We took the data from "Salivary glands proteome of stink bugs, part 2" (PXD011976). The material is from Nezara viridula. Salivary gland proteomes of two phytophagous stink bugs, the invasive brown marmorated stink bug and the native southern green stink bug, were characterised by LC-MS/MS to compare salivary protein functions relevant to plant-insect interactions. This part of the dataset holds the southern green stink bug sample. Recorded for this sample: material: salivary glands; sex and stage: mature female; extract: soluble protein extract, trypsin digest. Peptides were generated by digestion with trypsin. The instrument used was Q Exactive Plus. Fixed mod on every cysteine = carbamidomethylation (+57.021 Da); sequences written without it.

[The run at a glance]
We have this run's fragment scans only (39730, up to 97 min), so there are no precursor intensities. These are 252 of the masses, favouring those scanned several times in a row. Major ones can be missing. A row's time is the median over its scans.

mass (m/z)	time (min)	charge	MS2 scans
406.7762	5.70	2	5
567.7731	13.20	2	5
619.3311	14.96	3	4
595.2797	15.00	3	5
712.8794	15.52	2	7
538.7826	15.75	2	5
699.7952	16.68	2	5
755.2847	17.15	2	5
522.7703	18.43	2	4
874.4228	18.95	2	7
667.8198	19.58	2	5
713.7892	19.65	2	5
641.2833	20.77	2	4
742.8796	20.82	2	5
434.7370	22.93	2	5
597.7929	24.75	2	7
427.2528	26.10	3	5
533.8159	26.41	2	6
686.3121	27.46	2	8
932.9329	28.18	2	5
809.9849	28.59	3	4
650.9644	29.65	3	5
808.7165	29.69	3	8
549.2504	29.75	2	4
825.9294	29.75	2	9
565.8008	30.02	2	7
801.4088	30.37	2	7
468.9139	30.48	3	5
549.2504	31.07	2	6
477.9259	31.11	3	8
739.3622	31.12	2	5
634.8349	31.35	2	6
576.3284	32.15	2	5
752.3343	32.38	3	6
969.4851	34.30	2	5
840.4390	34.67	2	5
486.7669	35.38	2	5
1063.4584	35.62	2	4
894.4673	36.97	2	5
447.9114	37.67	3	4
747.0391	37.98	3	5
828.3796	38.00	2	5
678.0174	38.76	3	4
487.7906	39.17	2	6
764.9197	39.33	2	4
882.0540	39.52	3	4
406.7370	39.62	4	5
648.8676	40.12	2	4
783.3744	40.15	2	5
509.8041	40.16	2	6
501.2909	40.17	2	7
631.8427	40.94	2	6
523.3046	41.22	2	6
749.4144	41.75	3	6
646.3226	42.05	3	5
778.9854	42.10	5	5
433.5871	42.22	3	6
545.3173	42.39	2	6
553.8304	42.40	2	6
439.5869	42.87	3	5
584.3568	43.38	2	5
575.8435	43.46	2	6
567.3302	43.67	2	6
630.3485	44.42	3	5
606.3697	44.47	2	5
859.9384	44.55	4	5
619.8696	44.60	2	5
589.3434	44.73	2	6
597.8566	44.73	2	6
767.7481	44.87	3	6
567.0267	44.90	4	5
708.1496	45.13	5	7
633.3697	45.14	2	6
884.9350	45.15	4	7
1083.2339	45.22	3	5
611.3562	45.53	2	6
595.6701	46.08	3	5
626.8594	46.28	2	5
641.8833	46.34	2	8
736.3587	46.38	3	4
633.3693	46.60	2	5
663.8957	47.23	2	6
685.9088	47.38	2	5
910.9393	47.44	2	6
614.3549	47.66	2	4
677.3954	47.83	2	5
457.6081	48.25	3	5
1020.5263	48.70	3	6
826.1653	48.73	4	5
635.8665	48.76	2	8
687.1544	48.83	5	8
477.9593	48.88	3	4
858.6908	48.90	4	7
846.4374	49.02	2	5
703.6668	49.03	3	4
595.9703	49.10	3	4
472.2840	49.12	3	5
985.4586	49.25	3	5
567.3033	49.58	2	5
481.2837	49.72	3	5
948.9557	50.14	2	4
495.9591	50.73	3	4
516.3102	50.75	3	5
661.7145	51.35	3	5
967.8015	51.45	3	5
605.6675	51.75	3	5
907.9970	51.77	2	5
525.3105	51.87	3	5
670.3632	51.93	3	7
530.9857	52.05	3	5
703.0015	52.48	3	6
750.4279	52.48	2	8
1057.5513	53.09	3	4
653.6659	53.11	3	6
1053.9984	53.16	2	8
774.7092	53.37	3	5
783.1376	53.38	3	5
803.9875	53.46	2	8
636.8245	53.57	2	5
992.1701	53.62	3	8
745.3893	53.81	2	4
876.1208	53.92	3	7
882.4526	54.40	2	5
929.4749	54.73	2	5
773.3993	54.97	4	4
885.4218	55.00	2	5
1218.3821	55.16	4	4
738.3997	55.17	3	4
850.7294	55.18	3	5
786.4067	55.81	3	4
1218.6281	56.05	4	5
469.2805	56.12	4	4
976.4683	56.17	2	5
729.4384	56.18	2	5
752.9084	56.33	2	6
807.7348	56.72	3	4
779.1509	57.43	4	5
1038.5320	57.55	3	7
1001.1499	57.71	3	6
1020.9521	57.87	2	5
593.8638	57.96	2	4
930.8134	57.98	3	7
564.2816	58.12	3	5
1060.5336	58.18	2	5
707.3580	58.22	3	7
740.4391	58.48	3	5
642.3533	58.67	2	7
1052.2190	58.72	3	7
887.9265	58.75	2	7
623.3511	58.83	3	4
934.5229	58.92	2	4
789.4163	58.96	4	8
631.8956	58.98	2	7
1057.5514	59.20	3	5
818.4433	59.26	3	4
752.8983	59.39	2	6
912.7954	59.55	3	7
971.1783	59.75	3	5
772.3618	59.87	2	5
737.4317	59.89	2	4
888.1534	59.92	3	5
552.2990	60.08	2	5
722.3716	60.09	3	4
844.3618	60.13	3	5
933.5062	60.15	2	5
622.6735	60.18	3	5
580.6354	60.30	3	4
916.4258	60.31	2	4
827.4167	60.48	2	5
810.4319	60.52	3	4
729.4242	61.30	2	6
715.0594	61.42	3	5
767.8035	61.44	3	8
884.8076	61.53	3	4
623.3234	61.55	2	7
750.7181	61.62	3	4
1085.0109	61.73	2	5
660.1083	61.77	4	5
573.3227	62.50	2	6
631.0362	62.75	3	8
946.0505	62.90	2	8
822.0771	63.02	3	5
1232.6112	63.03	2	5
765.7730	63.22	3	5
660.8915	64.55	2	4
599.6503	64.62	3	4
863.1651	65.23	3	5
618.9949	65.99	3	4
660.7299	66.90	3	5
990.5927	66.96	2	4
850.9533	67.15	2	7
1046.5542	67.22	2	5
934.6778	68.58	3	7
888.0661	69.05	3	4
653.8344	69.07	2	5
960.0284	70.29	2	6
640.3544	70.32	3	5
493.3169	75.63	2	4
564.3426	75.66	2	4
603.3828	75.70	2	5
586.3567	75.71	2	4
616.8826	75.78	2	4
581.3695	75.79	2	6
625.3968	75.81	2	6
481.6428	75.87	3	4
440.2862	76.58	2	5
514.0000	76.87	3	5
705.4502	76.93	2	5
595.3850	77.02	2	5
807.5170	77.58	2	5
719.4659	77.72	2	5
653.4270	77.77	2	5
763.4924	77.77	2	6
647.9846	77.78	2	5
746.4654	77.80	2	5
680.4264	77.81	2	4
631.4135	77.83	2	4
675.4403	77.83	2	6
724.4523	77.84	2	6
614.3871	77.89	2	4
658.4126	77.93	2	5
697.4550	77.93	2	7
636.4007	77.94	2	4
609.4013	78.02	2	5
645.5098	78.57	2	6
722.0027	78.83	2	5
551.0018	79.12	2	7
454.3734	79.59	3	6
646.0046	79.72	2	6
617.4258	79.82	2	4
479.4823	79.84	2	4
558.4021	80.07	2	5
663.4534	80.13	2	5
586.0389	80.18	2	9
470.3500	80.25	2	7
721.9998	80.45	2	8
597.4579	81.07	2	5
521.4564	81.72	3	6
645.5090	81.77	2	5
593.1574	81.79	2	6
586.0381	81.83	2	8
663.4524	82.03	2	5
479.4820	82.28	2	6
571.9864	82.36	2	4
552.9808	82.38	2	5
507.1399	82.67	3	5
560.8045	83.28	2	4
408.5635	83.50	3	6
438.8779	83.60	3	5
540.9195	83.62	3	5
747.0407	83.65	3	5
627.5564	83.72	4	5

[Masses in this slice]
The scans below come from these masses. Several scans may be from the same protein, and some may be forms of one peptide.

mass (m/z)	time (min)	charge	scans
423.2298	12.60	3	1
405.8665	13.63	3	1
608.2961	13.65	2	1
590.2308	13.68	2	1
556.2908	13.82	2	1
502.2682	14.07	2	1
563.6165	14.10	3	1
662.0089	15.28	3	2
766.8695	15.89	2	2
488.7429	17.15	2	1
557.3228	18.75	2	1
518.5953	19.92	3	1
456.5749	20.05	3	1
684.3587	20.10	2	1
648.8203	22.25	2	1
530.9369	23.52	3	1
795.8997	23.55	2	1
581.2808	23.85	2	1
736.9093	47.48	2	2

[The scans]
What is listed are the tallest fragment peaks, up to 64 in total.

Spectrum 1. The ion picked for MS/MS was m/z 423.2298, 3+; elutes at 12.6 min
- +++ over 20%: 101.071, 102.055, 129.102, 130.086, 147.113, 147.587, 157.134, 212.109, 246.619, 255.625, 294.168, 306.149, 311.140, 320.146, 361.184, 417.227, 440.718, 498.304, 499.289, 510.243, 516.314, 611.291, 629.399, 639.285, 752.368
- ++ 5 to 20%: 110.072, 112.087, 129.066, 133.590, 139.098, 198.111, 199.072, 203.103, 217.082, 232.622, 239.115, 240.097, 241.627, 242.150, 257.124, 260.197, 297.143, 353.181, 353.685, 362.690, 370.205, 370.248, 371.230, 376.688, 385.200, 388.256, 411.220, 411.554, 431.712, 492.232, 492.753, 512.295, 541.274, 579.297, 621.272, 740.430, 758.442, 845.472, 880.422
Rank 1: RHESEIQQIK
ID confidence: 0.99
Could also be: none in contention
Source protein: Eukaryotic translation initiation factor 3 subunit A (NEZAVI_LOCUS12718, A0A9P0HMB6)
Peak labels: 101.071 (Q immonium), 102.055 (E immonium), 110.072 (H immonium), 112.087 (R-NH3 immonium), 129.102 (y1-H2O), 130.086 (y1-NH3), 147.113 (y1), 147.587 (b2 2+), 199.072 (int ES-H2O), 203.103 (b3-H2O 2+), 212.109 (b3 2+), 217.082 (int ES), 242.150 (int IQ), 246.619 (b4-H2O 2+), 255.625 (b4 2+), 257.124 (int QQ), 260.197 (y2), 294.168 (b2), 311.140 (b5-H2O 2+), 320.146 (b5 2+), 370.205 (int IQQ), 371.230 (y3-NH3), 376.688 (b6 2+), 388.256 (y3), 417.227 (precursor-H2O 3+), 431.712 (b7-H2O 2+), 440.718 (b7 2+), 492.232 (b4-H2O), 498.304 (y4-H2O), 499.289 (y4-NH3), 510.243 (b4), 516.314 (y4), 611.291 (a5), 621.272 (b5-H2O), 629.399 (y5), 639.285 (b5), 740.430 (y6-H2O), 752.368 (b6), 758.442 (y6), 845.472 (y7), 880.422 (b7)

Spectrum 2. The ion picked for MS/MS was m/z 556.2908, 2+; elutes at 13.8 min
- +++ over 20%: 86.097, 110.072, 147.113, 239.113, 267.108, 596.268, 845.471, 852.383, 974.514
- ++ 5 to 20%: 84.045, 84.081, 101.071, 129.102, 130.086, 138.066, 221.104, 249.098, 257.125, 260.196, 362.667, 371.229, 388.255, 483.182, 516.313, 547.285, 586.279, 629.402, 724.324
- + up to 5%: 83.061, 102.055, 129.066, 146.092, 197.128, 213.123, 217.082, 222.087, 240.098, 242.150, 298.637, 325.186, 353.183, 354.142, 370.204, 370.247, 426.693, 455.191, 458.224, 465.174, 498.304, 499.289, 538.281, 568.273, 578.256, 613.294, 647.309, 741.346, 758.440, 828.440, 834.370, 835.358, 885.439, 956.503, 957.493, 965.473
Relative to scan 1, the neutral mass is about 156.10 Da lighter. Recurring here: that scan's y1, y2, y3, y4, y5, y6 and y7. Moved by the same mass, divided by the ion's charge: that scan's b4 to 354.142 (b3 here), b5 to 483.182 (b4 here), b6 to 596.268 (b5 here), b6 2+ to 298.637 (b5 2+ here), b7 to 724.324 (b6 here).
Rank 1: HESEIQQIK
ID confidence: 0.99
Could also be: none in contention
Source protein: Eukaryotic translation initiation factor 3 subunit A (NEZAVI_LOCUS12718, A0A9P0HMB6)
Peak labels: 84.045 (E-H2O immonium), 84.081 (K-NH3 immonium), 86.097 (L/I immonium), 101.071 (Q immonium), 102.055 (E immonium), 110.072 (H immonium), 129.102 (y1-H2O), 130.086 (y1-NH3), 147.113 (y1), 217.082 (int ES), 239.113 (a2), 242.150 (int IQ), 249.098 (b2-H2O), 257.125 (int QQ), 260.196 (y2), 267.108 (b2), 298.637 (b5 2+), 354.142 (b3), 362.667 (b6 2+), 370.247 (y3-H2O), 371.229 (y3-NH3), 388.255 (y3), 426.693 (b7 2+), 455.191 (a4), 458.224 (int SEIQ), 465.174 (b4-H2O), 483.182 (b4), 498.304 (y4-H2O), 499.289 (y4-NH3), 516.313 (y4), 547.285 (precursor-H2O 2+), 568.273 (a5), 578.256 (b5-H2O), 596.268 (b5), 629.402 (y5), 724.324 (b6), 758.440 (y6), 828.440 (y7-NH3), 834.370 (b7-H2O), 835.358 (b7-NH3), 845.471 (y7), 852.383 (b7), 956.503 (y8-H2O), 957.493 (y8-NH3), 965.473 (b8), 974.514 (y8)

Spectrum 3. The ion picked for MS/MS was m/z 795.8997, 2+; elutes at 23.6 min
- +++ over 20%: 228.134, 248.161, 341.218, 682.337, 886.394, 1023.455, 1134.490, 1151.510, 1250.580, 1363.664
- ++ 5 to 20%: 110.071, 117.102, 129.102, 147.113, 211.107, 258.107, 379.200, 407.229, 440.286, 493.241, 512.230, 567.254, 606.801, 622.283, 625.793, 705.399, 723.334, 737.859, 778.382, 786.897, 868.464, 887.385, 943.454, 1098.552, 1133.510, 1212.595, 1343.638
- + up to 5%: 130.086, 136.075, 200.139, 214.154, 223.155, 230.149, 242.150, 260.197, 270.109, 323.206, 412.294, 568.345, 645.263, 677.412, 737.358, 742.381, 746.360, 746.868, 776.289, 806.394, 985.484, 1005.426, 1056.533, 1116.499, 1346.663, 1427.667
Rank 1: VQLVQHYTENMTK
ID confidence: 0.99
Could also be: none in contention
Source protein: Eukaryotic translation initiation factor 3 subunit A (NEZAVI_LOCUS12718, A0A9P0HMB6)
Peak labels: 110.071 (H immonium), 129.102 (y1-H2O), 130.086 (y1-NH3), 136.075 (Y immonium), 147.113 (y1), 200.139 (a2), 211.107 (b2-NH3), 214.154 (int QL-CO), 228.134 (b2), 230.149 (y2-H2O), 242.150 (int QL), 248.161 (y2), 323.206 (b3-H2O), 341.218 (b3), 379.200 (y3), 412.294 (a4), 440.286 (b4), 493.241 (y4), 512.230 (y8 2+), 567.254 (y9-H2O 2+), 568.345 (b5), 606.801 (b10 2+), 622.283 (y5), 625.793 (y10 2+), 677.412 (a6), 682.337 (y11 2+), 705.399 (b6), 723.334 (y6), 737.358 (y12-H2O 2+), 737.859 (y12-NH3 2+), 746.360 (y12 2+), 746.868 (y12 2+ isotope), 786.897 (precursor-H2O 2+), 868.464 (b7), 886.394 (y7), 1023.455 (y8), 1098.552 (b9), 1133.510 (y9-H2O), 1134.490 (y9-NH3), 1151.510 (y9), 1212.595 (b10), 1250.580 (y10), 1343.638 (b11), 1363.664 (y11), 1427.667 (b12-NH3)

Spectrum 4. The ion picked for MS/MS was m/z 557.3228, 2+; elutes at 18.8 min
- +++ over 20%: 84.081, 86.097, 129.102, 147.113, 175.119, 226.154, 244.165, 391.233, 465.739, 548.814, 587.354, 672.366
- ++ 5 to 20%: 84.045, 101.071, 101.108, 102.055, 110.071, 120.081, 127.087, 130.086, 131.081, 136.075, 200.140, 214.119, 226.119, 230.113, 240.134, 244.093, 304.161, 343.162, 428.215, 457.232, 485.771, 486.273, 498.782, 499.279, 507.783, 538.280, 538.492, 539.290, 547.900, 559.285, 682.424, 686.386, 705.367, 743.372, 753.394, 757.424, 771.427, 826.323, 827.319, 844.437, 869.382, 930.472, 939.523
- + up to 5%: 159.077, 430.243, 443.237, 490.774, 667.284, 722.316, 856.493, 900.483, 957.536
Rank 1: RIAELVQER
ID confidence: 0.80
Could also be: none in contention
Source protein: Eukaryotic translation initiation factor 3 subunit A (NEZAVI_LOCUS12718, A0A9P0HMB6), if the peptide is right
Peak labels: 84.045 (E-H2O immonium), 86.097 (L/I immonium), 101.071 (Q immonium), 102.055 (E immonium), 175.119 (y1), 304.161 (y2), 548.814 (precursor-NH3 2+), 682.424 (b6), 939.523 (b8), 957.536 (y8)

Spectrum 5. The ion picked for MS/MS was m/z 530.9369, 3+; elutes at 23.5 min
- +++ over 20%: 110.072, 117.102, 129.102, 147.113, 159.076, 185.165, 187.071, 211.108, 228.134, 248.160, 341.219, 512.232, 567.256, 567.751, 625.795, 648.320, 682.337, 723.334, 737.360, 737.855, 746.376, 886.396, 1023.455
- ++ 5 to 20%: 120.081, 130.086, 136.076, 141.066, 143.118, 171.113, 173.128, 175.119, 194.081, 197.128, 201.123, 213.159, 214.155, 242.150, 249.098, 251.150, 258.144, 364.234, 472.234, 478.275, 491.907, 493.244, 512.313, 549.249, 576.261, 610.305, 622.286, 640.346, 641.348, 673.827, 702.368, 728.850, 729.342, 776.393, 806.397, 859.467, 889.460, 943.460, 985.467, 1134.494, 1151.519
The same neutral mass as scan 3, at another charge and at about the same time. Shared peaks include scan 3's y5, y6, y7, y8, y8 2+, y9, y10 2+ and y11 2+.
Rank 1: VQLVQHYTENMTK
ID confidence: 0.99
Could also be: none in contention
Source protein: Eukaryotic translation initiation factor 3 subunit A (NEZAVI_LOCUS12718, A0A9P0HMB6)
Peak labels: 110.072 (H immonium), 129.102 (y1-H2O), 130.086 (y1-NH3), 136.076 (Y immonium), 147.113 (y1), 185.165 (int LV-CO), 211.108 (b2-NH3), 213.159 (int LV), 214.155 (int QL-CO), 228.134 (b2), 242.150 (int QL), 248.160 (y2), 341.219 (b3), 478.275 (int LVQH), 493.244 (y4), 512.232 (y8 2+), 567.256 (y9-H2O 2+), 567.751 (y9-NH3 2+), 576.261 (y9 2+), 622.286 (y5), 625.795 (y10 2+), 673.827 (y11-NH3 2+), 682.337 (y11 2+), 723.334 (y6), 737.360 (y12-H2O 2+), 737.855 (y12-NH3 2+), 886.396 (y7), 1023.455 (y8), 1134.494 (y9-NH3), 1151.519 (y9)

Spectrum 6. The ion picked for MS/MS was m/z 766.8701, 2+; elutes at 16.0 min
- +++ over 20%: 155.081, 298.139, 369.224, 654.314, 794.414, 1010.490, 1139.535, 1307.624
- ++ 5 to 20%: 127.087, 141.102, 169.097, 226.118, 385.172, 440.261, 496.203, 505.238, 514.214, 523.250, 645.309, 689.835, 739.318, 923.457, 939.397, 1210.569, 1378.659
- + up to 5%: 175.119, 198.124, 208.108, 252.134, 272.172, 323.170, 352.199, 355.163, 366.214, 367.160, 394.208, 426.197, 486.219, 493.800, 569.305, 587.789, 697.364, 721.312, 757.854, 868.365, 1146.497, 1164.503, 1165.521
Rank 1: GPAPAESEPQEAPPR
ID confidence: 0.99
Could also be: none in contention
Source protein: Eukaryotic translation initiation factor 3 subunit A (NEZAVI_LOCUS12718, A0A9P0HMB6)
Peak labels: 127.087 (a2), 141.102 (int PA-CO), 155.081 (b2), 169.097 (int PA), 175.119 (y1), 198.124 (a3), 208.108 (b3-H2O), 226.118 (b3), 272.172 (y2), 298.139 (int PAE), 323.170 (b4), 352.199 (y3-NH3), 355.163 (int EPQ), 366.214 (a5), 369.224 (y3), 385.172 (int PAES), 394.208 (b5), 426.197 (int PQEA), 440.261 (y4), 505.238 (b6-H2O), 514.214 (int PAESE), 523.250 (b6), 569.305 (y5), 645.309 (y12-H2O 2+), 654.314 (y12 2+), 689.835 (y13 2+), 697.364 (y6), 721.312 (b8-H2O), 739.318 (b8), 794.414 (y7), 923.457 (y8), 1010.490 (y9), 1139.535 (y10), 1146.497 (b12-H2O), 1210.569 (y11), 1307.624 (y12), 1378.659 (y13)

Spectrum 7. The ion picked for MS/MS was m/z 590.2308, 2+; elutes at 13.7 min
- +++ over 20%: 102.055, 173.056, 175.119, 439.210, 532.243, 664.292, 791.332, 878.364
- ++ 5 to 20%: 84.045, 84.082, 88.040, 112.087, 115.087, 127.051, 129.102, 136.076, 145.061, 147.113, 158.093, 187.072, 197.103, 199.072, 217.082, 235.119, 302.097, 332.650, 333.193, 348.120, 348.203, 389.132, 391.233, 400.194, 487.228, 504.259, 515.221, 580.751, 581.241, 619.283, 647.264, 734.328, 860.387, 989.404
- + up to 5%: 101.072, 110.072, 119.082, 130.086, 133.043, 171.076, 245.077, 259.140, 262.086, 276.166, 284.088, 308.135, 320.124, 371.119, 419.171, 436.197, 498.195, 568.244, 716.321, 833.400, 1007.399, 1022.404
Rank 1: GDESGDDGNWK
ID confidence: 0.99
Could also be: none in contention
Source protein: Eukaryotic translation initiation factor 3 subunit A (NEZAVI_LOCUS12718, A0A9P0HMB6)
Peak labels: 84.045 (E-H2O immonium), 84.082 (K-NH3 immonium), 88.040 (D immonium), 102.055 (E immonium), 129.102 (y1-H2O), 130.086 (y1-NH3), 145.061 (a2), 147.113 (y1), 173.056 (b2), 284.088 (b3-H2O), 302.097 (b3), 333.193 (y2), 371.119 (b4-H2O), 389.132 (b4), 487.228 (y4-NH3), 504.259 (y4), 619.283 (y5), 791.332 (y7), 878.364 (y8), 989.404 (y9-H2O), 1007.399 (y9)

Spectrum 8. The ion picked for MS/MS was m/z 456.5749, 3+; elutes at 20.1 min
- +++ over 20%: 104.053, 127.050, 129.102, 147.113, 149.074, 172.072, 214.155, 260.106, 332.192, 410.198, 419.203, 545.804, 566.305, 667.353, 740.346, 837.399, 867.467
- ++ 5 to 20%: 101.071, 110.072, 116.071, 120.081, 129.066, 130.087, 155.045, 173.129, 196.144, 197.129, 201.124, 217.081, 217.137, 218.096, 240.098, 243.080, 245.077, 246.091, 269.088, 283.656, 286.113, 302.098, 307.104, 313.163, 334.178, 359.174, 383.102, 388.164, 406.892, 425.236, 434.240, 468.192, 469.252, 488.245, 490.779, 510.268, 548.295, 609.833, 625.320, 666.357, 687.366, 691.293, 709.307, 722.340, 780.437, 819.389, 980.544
Rank 1: MQQISLTPHGQK
ID confidence: 0.99
Could also be: none in contention
Source protein: Eukaryotic translation initiation factor 3 subunit A (NEZAVI_LOCUS12718, A0A9P0HMB6)
Peak labels: 101.071 (Q immonium), 104.053 (M immonium), 110.072 (H immonium), 129.102 (y1-H2O), 130.087 (y1-NH3), 147.113 (y1), 173.129 (int IS-CO), 201.124 (int IS), 243.080 (b2-NH3), 260.106 (b2), 283.656 (y5 2+), 332.192 (y3), 334.178 (y6 2+), 388.164 (b3), 425.236 (y8-H2O 2+), 434.240 (y8 2+), 469.252 (y4), 490.779 (y9 2+), 545.804 (y10-H2O 2+), 566.305 (y5), 609.833 (y11-H2O 2+), 667.353 (y6), 780.437 (y7), 867.467 (y8), 980.544 (y9)

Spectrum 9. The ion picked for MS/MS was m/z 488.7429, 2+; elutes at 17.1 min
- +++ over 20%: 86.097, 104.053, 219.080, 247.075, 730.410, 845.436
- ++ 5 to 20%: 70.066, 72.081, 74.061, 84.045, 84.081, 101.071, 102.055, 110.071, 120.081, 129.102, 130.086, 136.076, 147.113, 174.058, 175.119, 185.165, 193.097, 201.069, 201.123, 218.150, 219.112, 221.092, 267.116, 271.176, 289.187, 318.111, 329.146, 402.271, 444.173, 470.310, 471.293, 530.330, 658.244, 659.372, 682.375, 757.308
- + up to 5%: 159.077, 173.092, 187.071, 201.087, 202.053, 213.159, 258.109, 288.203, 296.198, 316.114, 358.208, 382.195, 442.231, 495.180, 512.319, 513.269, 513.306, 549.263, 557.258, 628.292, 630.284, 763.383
Rank 1: MDAEQIAAK
ID confidence: 0.99
Could also be: none in contention
Source protein: Eukaryotic translation initiation factor 3 subunit A (NEZAVI_LOCUS12718, A0A9P0HMB6)
Peak labels: 84.045 (E-H2O immonium), 84.081 (K-NH3 immonium), 86.097 (L/I immonium), 101.071 (Q immonium), 102.055 (E immonium), 104.053 (M immonium), 129.102 (y1-H2O), 130.086 (y1-NH3), 147.113 (y1), 159.077 (int DA-CO), 173.092 (int AE-CO), 187.071 (int DA), 201.087 (int AE), 201.123 (y2-NH3), 218.150 (y2), 219.080 (a2), 247.075 (b2), 258.109 (int EQ), 271.176 (y3-H2O), 289.187 (y3), 316.114 (int DAE), 318.111 (b3), 329.146 (int AEQ), 402.271 (y4), 442.231 (int AEQI), 444.173 (int DAEQ), 513.306 (y5-NH3), 530.330 (y5), 659.372 (y6), 730.410 (y7), 845.436 (y8)

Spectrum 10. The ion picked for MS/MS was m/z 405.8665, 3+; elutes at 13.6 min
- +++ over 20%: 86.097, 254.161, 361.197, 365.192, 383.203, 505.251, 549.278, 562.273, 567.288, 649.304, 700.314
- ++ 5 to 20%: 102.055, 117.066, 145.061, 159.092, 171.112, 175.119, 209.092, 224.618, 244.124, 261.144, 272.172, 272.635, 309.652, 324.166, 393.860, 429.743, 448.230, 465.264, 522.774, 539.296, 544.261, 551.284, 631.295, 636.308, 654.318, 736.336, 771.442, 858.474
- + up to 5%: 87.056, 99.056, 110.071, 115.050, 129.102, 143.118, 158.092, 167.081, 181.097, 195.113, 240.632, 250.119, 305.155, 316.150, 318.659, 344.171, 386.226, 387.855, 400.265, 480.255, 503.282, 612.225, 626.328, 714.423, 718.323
Rank 1: RPEPSSGGSWR
ID confidence: 0.99
Could also be: none in contention
Source protein: Eukaryotic translation initiation factor 3 subunit A (NEZAVI_LOCUS12718, A0A9P0HMB6)
Peak labels: 87.056 (int GG-CO), 102.055 (E immonium), 115.050 (int GG), 117.066 (int SG-CO), 145.061 (int SG), 158.092 (y1-NH3), 159.092 (W immonium), 175.119 (y1), 224.618 (y3 2+), 240.632 (b4 2+), 244.124 (y4-H2O 2+), 254.161 (b2), 272.635 (y5-H2O 2+), 316.150 (y6-H2O 2+), 318.659 (b6-H2O 2+), 344.171 (y2-NH3), 361.197 (y2), 365.192 (b3-H2O), 383.203 (b3), 448.230 (y3), 480.255 (b4), 505.251 (y4), 539.296 (a5), 544.261 (y5-H2O), 549.278 (b5-H2O), 562.273 (y5), 567.288 (b5), 626.328 (a6), 631.295 (y6-H2O), 636.308 (b6-H2O), 649.304 (y6), 654.318 (b6), 718.323 (y7-H2O), 736.336 (y7)

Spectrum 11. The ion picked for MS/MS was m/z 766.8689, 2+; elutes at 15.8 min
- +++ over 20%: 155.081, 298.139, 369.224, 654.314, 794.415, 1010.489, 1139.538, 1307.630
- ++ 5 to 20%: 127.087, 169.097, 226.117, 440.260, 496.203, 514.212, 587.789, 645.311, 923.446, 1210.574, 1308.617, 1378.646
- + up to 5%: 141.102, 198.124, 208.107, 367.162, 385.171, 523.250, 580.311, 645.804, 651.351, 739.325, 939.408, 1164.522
Same precursor as scan 6 and at about the same time. Shared peaks include that scan's y7, y8, y9, y10, y11, y12, y12 2+ and y13.
Rank 1: GPAPAESEPQEAPPR
ID confidence: 0.99
Could also be: none in contention
Source protein: Eukaryotic translation initiation factor 3 subunit A (NEZAVI_LOCUS12718, A0A9P0HMB6)
Peak labels: 127.087 (a2), 141.102 (int PA-CO), 155.081 (b2), 169.097 (int PA), 198.124 (a3), 208.107 (b3-H2O), 226.117 (b3), 298.139 (int PAE), 369.224 (y3), 385.171 (int PAES), 440.260 (y4), 514.212 (int PAESE), 523.250 (b6), 645.311 (y12-H2O 2+), 645.804 (y12-NH3 2+), 654.314 (y12 2+), 739.325 (b8), 794.415 (y7), 923.446 (y8), 1010.489 (y9), 1139.538 (y10), 1164.522 (b12), 1210.574 (y11), 1307.630 (y12), 1378.646 (y13)

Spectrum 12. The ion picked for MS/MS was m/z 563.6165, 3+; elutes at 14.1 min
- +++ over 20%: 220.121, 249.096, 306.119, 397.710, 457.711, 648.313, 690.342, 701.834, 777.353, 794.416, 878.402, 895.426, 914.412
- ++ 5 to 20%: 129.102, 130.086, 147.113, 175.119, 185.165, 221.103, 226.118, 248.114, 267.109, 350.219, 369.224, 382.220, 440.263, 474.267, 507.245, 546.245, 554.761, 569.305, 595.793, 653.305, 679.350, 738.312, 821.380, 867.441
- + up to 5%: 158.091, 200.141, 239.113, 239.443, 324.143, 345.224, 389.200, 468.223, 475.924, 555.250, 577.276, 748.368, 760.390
Compared with scan 6, the neutral mass is about 156.10 Da heavier. Shared peaks include that scan's y1, y3, y4, y5 and y7. Shifted by that mass: scan 6's b3 to 382.220 (b4 here), b6 to 679.350 (b7 here), b8 to 895.426 (b9 here).
Rank 1: RGPAPAESEPQEAPPR
ID confidence: 0.90
Could also be: none in contention
Source protein: Eukaryotic translation initiation factor 3 subunit A (NEZAVI_LOCUS12718, A0A9P0HMB6)
Peak labels: 158.091 (y1-NH3), 175.119 (y1), 226.118 (int GPA), 369.224 (y3), 382.220 (b4), 389.200 (y7-NH3 2+), 397.710 (y7 2+), 440.263 (y4), 569.305 (y5), 679.350 (b7), 748.368 (b8-H2O), 794.416 (y7), 878.402 (b9-NH3), 895.426 (b9)

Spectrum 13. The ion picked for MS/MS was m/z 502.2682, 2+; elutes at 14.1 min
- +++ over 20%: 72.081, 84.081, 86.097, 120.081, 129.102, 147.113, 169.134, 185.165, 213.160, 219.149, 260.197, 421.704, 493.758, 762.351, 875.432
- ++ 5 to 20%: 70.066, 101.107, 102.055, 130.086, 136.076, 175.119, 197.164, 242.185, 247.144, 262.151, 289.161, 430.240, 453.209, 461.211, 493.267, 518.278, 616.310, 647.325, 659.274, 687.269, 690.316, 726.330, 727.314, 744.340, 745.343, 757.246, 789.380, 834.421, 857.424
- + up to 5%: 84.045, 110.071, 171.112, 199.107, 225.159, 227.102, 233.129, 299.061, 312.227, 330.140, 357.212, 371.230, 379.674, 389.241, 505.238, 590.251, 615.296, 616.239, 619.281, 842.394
Rank 1: KLDEEEIK
ID confidence: 0.99
Could also be: none in contention
Source protein: Eukaryotic translation initiation factor 3 subunit A (NEZAVI_LOCUS12718, A0A9P0HMB6)
Peak labels: 84.045 (E-H2O immonium), 84.081 (K-NH3 immonium), 86.097 (L/I immonium), 101.107 (a1), 102.055 (E immonium), 129.102 (y1-H2O), 130.086 (y1-NH3), 147.113 (y1), 225.159 (b2-NH3), 242.185 (b2), 260.197 (y2), 357.212 (b3), 371.230 (y3-H2O), 389.241 (y3), 493.267 (precursor-H2O 2+), 493.758 (precursor-NH3 2+), 518.278 (y4), 615.296 (b5), 647.325 (y5), 726.330 (b6-H2O), 727.314 (b6-NH3), 744.340 (b6), 762.351 (y6), 857.424 (b7), 875.432 (y7)

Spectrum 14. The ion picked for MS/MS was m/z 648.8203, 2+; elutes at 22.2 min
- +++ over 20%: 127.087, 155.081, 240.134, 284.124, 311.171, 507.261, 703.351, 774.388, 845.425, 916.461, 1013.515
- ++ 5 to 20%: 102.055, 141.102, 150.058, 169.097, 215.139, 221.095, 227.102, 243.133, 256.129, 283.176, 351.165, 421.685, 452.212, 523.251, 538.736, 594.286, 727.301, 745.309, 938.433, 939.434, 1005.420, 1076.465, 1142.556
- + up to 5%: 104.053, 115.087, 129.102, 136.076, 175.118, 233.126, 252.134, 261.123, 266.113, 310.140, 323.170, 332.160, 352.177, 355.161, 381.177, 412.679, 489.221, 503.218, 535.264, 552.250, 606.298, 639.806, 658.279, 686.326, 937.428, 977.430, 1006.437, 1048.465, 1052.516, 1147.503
Rank 1: GPEPAAAPASSWR
ID confidence: 0.99
Could also be: none in contention
Source protein: Eukaryotic translation initiation factor 3 subunit A (NEZAVI_LOCUS12718, A0A9P0HMB6)
Peak labels: 102.055 (E immonium), 127.087 (a2), 141.102 (int PA-CO), 155.081 (b2), 169.097 (int PA), 175.118 (y1), 227.102 (int PE), 240.134 (int PAA), 256.129 (a3), 266.113 (b3-H2O), 284.124 (b3), 311.171 (int PAAA), 352.177 (y6 2+), 381.177 (b4), 452.212 (b5), 507.261 (y10 2+), 523.251 (b6), 535.264 (y4), 594.286 (b7), 606.298 (y5), 686.326 (y6-NH3), 703.351 (y6), 774.388 (y7), 845.425 (y8), 916.461 (y9), 1013.515 (y10), 1142.556 (y11)

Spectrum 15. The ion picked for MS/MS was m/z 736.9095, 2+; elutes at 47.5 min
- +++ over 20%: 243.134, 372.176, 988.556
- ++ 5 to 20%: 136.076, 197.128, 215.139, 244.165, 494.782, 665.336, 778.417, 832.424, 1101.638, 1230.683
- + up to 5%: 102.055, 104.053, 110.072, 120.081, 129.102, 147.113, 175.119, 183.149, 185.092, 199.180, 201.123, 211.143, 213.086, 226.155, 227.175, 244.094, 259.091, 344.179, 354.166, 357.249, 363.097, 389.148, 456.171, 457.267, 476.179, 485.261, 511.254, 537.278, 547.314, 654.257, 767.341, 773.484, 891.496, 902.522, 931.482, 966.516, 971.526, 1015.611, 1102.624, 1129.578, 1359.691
Rank 1: LEEIPLLQQSFR
ID confidence: 0.99
Could also be: none in contention
Source protein: Eukaryotic translation initiation factor 3 subunit A (NEZAVI_LOCUS12718, A0A9P0HMB6)
Peak labels: 102.055 (E immonium), 120.081 (F immonium), 175.119 (y1), 183.149 (int IP-CO), 199.180 (int LL-CO), 211.143 (int IP), 215.139 (a2), 227.175 (int LL), 243.134 (b2), 259.091 (int EE), 344.179 (a3), 354.166 (b3-H2O), 372.176 (b3), 457.267 (a4), 485.261 (b4), 494.782 (y8 2+), 537.278 (y4), 665.336 (y5), 778.417 (y6), 891.496 (y7), 971.526 (y8-NH3), 988.556 (y8), 1101.638 (y9), 1230.683 (y10)

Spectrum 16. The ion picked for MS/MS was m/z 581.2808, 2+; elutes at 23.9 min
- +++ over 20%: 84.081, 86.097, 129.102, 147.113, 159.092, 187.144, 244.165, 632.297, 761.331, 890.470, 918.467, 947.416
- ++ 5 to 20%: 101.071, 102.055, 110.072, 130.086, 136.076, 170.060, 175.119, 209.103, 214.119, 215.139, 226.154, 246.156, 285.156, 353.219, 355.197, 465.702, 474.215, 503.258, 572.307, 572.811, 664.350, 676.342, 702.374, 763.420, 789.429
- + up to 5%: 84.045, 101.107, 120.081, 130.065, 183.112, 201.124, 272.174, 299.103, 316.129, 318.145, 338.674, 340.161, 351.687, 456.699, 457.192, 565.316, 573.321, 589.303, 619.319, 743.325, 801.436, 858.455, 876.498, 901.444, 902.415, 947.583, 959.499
Rank 1: TLWEEQEAR
ID confidence: 0.99
Could also be: none in contention
Source protein: Eukaryotic translation initiation factor 3 subunit A (NEZAVI_LOCUS12718, A0A9P0HMB6)
Peak labels: 84.045 (E-H2O immonium), 86.097 (L/I immonium), 101.071 (Q immonium), 102.055 (E immonium), 159.092 (W immonium), 175.119 (y1), 187.144 (a2), 215.139 (b2), 246.156 (y2), 465.702 (y7-NH3 2+), 474.215 (y7 2+), 503.258 (y4), 632.297 (y5), 743.325 (y6-H2O), 947.416 (y7)

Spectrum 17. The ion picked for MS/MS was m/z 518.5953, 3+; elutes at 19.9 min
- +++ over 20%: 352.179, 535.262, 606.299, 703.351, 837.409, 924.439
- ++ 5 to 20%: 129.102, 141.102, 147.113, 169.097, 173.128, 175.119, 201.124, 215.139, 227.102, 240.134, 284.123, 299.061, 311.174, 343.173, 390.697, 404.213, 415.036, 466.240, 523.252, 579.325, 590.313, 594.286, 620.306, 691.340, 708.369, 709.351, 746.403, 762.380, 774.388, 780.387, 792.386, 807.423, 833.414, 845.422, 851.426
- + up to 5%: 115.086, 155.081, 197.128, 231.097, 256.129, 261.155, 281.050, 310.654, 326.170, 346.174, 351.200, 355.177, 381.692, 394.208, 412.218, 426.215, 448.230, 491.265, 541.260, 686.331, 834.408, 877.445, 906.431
Compared with scan 14, this peptide measures about 257.14 Da heavier. Shared peaks include scan 14's y1, y4, y5, y6, y6 2+, y7 and y8. Moved by the same mass: scan 14's b2 to 412.218 (b4 here), b3 to 541.260 (b5 here), b5 to 709.351 (b7 here), b6 to 780.387 (b8 here), b7 to 851.426 (b9 here).
Rank 1: EKGPEPAAAPASSWR
ID confidence: 0.99
Could also be: none in contention
Source protein: Eukaryotic translation initiation factor 3 subunit A (NEZAVI_LOCUS12718, A0A9P0HMB6)
Peak labels: 141.102 (int PA-CO), 155.081 (int GP), 169.097 (int PA), 175.119 (y1), 227.102 (int PE), 240.134 (b2-H2O), 256.129 (int PAS), 284.123 (int GPE), 310.654 (b6-H2O 2+), 343.173 (y6-H2O 2+), 346.174 (b7-H2O 2+), 352.179 (y6 2+), 355.177 (b7 2+), 381.692 (b8-H2O 2+), 390.697 (b8 2+), 394.208 (b4-H2O), 412.218 (b4), 426.215 (b9 2+), 448.230 (y3), 523.252 (b5-H2O), 535.262 (y4), 541.260 (b5), 606.299 (y5), 620.306 (y12 2+), 686.331 (y6-NH3), 691.340 (b7-H2O), 703.351 (y6), 709.351 (b7), 762.380 (b8-H2O), 774.388 (y7), 780.387 (b8), 833.414 (b9-H2O), 845.422 (y8), 851.426 (b9)

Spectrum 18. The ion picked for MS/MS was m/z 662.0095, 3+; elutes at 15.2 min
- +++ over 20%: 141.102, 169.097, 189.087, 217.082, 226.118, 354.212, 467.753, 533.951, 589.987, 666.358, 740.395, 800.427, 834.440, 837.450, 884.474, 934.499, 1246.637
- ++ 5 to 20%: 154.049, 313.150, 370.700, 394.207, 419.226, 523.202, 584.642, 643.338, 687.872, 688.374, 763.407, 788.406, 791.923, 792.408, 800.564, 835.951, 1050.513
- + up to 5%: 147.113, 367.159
Rank 1: SEPAPQKPSQPPPPAAAADK
ID confidence: 0.99
Could also be: none in contention
Source protein: Eukaryotic translation initiation factor 3 subunit A (NEZAVI_LOCUS12718, A0A9P0HMB6)
Peak labels: 141.102 (int PA-CO), 147.113 (y1), 169.097 (int PA), 189.087 (a2), 217.082 (b2), 226.118 (int PQ), 313.150 (int PSQ), 354.212 (int PQK), 367.159 (b4-H2O), 370.700 (y8 2+), 394.207 (int PAPQ), 419.226 (y9 2+), 467.753 (y10 2+), 589.987 (y18 3+), 643.338 (y7), 666.358 (int PQKPSQ), 687.872 (y14 2+), 740.395 (y8), 800.427 (y16 2+), 835.951 (y17 2+), 837.450 (y9), 884.474 (y18 2+), 934.499 (y10), 1050.513 (b10), 1246.637 (y13)

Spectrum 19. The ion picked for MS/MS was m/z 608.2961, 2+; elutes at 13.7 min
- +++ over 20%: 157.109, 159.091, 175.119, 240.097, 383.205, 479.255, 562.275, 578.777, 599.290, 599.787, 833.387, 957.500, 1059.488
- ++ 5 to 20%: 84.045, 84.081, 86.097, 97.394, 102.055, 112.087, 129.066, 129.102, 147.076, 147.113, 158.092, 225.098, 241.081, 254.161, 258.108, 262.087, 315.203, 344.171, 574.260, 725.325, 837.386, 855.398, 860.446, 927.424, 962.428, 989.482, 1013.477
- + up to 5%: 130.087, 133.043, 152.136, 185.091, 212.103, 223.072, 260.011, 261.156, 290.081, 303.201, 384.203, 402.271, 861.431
The same neutral mass as scan 10, at another charge and at about the same time. Recurring here: that scan's b2, b3, y1 and y5.
Rank 1: RPEPSSGGSWR
ID confidence: 0.99
Could also be: none in contention
Source protein: Eukaryotic translation initiation factor 3 subunit A (NEZAVI_LOCUS12718, A0A9P0HMB6)
Peak labels: 84.045 (E-H2O immonium), 102.055 (E immonium), 112.087 (R-NH3 immonium), 157.109 (y1-H2O), 158.092 (y1-NH3), 159.091 (W immonium), 175.119 (y1), 185.091 (int PS), 254.161 (b2), 344.171 (y2-NH3), 383.205 (b3), 562.275 (y5), 599.290 (precursor-H2O 2+), 599.787 (precursor-NH3 2+), 833.387 (y8), 837.386 (b9-H2O), 855.398 (b9), 962.428 (y9), 1059.488 (y10)
Probably mixed in: EQPSQNEVGVK, 2+, precursor 607.80. Ions: 147.113 (y1), 258.108 (b2), 303.201 (y3), 402.271 (y4), 860.446 (y8), 957.500 (y9)

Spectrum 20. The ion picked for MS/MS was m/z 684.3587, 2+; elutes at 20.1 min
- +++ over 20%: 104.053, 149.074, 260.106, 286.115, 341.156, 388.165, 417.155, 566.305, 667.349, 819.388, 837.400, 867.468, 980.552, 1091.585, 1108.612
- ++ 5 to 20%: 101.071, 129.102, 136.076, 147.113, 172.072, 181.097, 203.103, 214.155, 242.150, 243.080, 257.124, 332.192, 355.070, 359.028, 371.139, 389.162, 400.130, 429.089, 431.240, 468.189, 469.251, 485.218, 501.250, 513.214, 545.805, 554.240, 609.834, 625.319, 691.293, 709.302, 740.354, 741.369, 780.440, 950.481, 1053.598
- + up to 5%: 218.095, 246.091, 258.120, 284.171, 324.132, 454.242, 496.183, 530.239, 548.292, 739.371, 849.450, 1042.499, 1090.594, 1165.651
Same neutral mass as scan 8, at another charge and at about the same time. Recurring here: scan 8's y1, y3, y4, y5, y6, y7, y8 and y9.
Rank 1: MQQISLTPHGQK
ID confidence: 0.99
Could also be: none in contention
Source protein: Eukaryotic translation initiation factor 3 subunit A (NEZAVI_LOCUS12718, A0A9P0HMB6)
Peak labels: 101.071 (Q immonium), 104.053 (M immonium), 129.102 (y1-H2O), 147.113 (y1), 214.155 (int QI-CO), 242.150 (int QI), 243.080 (b2-NH3), 257.124 (int QQ), 260.106 (b2), 332.192 (y3), 371.139 (b3-NH3), 388.165 (b3), 469.251 (y4), 501.250 (b4), 545.805 (y10-H2O 2+), 566.305 (y5), 609.834 (y11-H2O 2+), 667.349 (y6), 780.440 (y7), 849.450 (y8-H2O), 867.468 (y8), 980.552 (y9), 1090.594 (y10-H2O), 1091.585 (y10-NH3), 1108.612 (y10)

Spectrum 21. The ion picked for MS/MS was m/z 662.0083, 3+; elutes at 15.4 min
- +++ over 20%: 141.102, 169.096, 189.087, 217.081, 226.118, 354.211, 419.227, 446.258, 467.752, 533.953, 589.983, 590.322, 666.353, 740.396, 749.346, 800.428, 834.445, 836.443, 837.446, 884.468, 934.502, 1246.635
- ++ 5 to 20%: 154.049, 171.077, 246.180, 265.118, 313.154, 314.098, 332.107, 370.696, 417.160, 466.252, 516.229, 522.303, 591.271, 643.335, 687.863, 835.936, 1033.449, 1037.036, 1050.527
Same precursor as scan 18 and at about the same time. The peaks in common include that scan's y10, y10 2+, y13, y14 2+, y16 2+, y17 2+, y18 2+ and y18 3+.
Rank 1: SEPAPQKPSQPPPPAAAADK
ID confidence: 0.90
Could also be: none in contention
Source protein: Eukaryotic translation initiation factor 3 subunit A (NEZAVI_LOCUS12718, A0A9P0HMB6)
Peak labels: 141.102 (int PA-CO), 169.096 (int PA), 189.087 (a2), 217.081 (b2), 226.118 (int PQ), 354.211 (int PQK), 370.696 (y8 2+), 419.227 (y9 2+), 467.752 (y10 2+), 522.303 (int PAPQK), 589.983 (y18 3+), 590.322 (y18 3+ isotope), 643.335 (y7), 666.353 (int PQKPSQ), 687.863 (y14 2+), 740.396 (y8), 800.428 (y16 2+), 835.936 (y17 2+), 836.443 (y17 2+ isotope), 837.446 (y9), 884.468 (y18 2+), 934.502 (y10), 1050.527 (b10), 1246.635 (y13)

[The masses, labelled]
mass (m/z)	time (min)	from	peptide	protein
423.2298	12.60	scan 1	RHESEIQQIK	Eukaryotic translation initiation factor 3 subunit A (A0A9P0HMB6)
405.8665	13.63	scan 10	RPEPSSGGSWR	Eukaryotic translation initiation factor 3 subunit A (A0A9P0HMB6)
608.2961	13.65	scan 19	RPEPSSGGSWR	Eukaryotic translation initiation factor 3 subunit A (A0A9P0HMB6)
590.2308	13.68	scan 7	GDESGDDGNWK	Eukaryotic translation initiation factor 3 subunit A (A0A9P0HMB6)
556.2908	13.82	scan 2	HESEIQQIK	Eukaryotic translation initiation factor 3 subunit A (A0A9P0HMB6)
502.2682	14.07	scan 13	KLDEEEIK	Eukaryotic translation initiation factor 3 subunit A (A0A9P0HMB6)
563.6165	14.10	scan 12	RGPAPAESEPQEAPPR	Eukaryotic translation initiation factor 3 subunit A (A0A9P0HMB6)
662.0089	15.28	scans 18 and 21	SEPAPQKPSQPPPPAAAADK	Eukaryotic translation initiation factor 3 subunit A (A0A9P0HMB6)
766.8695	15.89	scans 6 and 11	GPAPAESEPQEAPPR	Eukaryotic translation initiation factor 3 subunit A (A0A9P0HMB6)
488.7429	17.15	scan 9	MDAEQIAAK	Eukaryotic translation initiation factor 3 subunit A (A0A9P0HMB6)
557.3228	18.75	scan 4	RIAELVQER (uncertain)	Eukaryotic translation initiation factor 3 subunit A (A0A9P0HMB6), if the peptide is right
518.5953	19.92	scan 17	EKGPEPAAAPASSWR	Eukaryotic translation initiation factor 3 subunit A (A0A9P0HMB6)
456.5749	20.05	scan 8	MQQISLTPHGQK	Eukaryotic translation initiation factor 3 subunit A (A0A9P0HMB6)
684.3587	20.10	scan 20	MQQISLTPHGQK	Eukaryotic translation initiation factor 3 subunit A (A0A9P0HMB6)
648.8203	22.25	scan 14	GPEPAAAPASSWR	Eukaryotic translation initiation factor 3 subunit A (A0A9P0HMB6)
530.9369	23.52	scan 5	VQLVQHYTENMTK	Eukaryotic translation initiation factor 3 subunit A (A0A9P0HMB6)
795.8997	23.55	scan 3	VQLVQHYTENMTK	Eukaryotic translation initiation factor 3 subunit A (A0A9P0HMB6)
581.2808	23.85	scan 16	TLWEEQEAR	Eukaryotic translation initiation factor 3 subunit A (A0A9P0HMB6)
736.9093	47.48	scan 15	LEEIPLLQQSFR	Eukaryotic translation initiation factor 3 subunit A (A0A9P0HMB6)

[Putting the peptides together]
- Scans 1, 2, 3, 5, 6, 7, 8, 9, 10, 11, 12, 13, 14, 15, 16, 17, 18, 19, 20 and 21: 15 peptides of Eukaryotic translation initiation factor 3 subunit A (NEZAVI_LOCUS12718, A0A9P0HMB6). These scans cover residues 546-558, 618-627, 635-646, 650-657, 659-667, 699-710, 718-726, 915-929, 1096-1122 and 1138-1168 of its 1173 residues. Scan 4 may belong here too.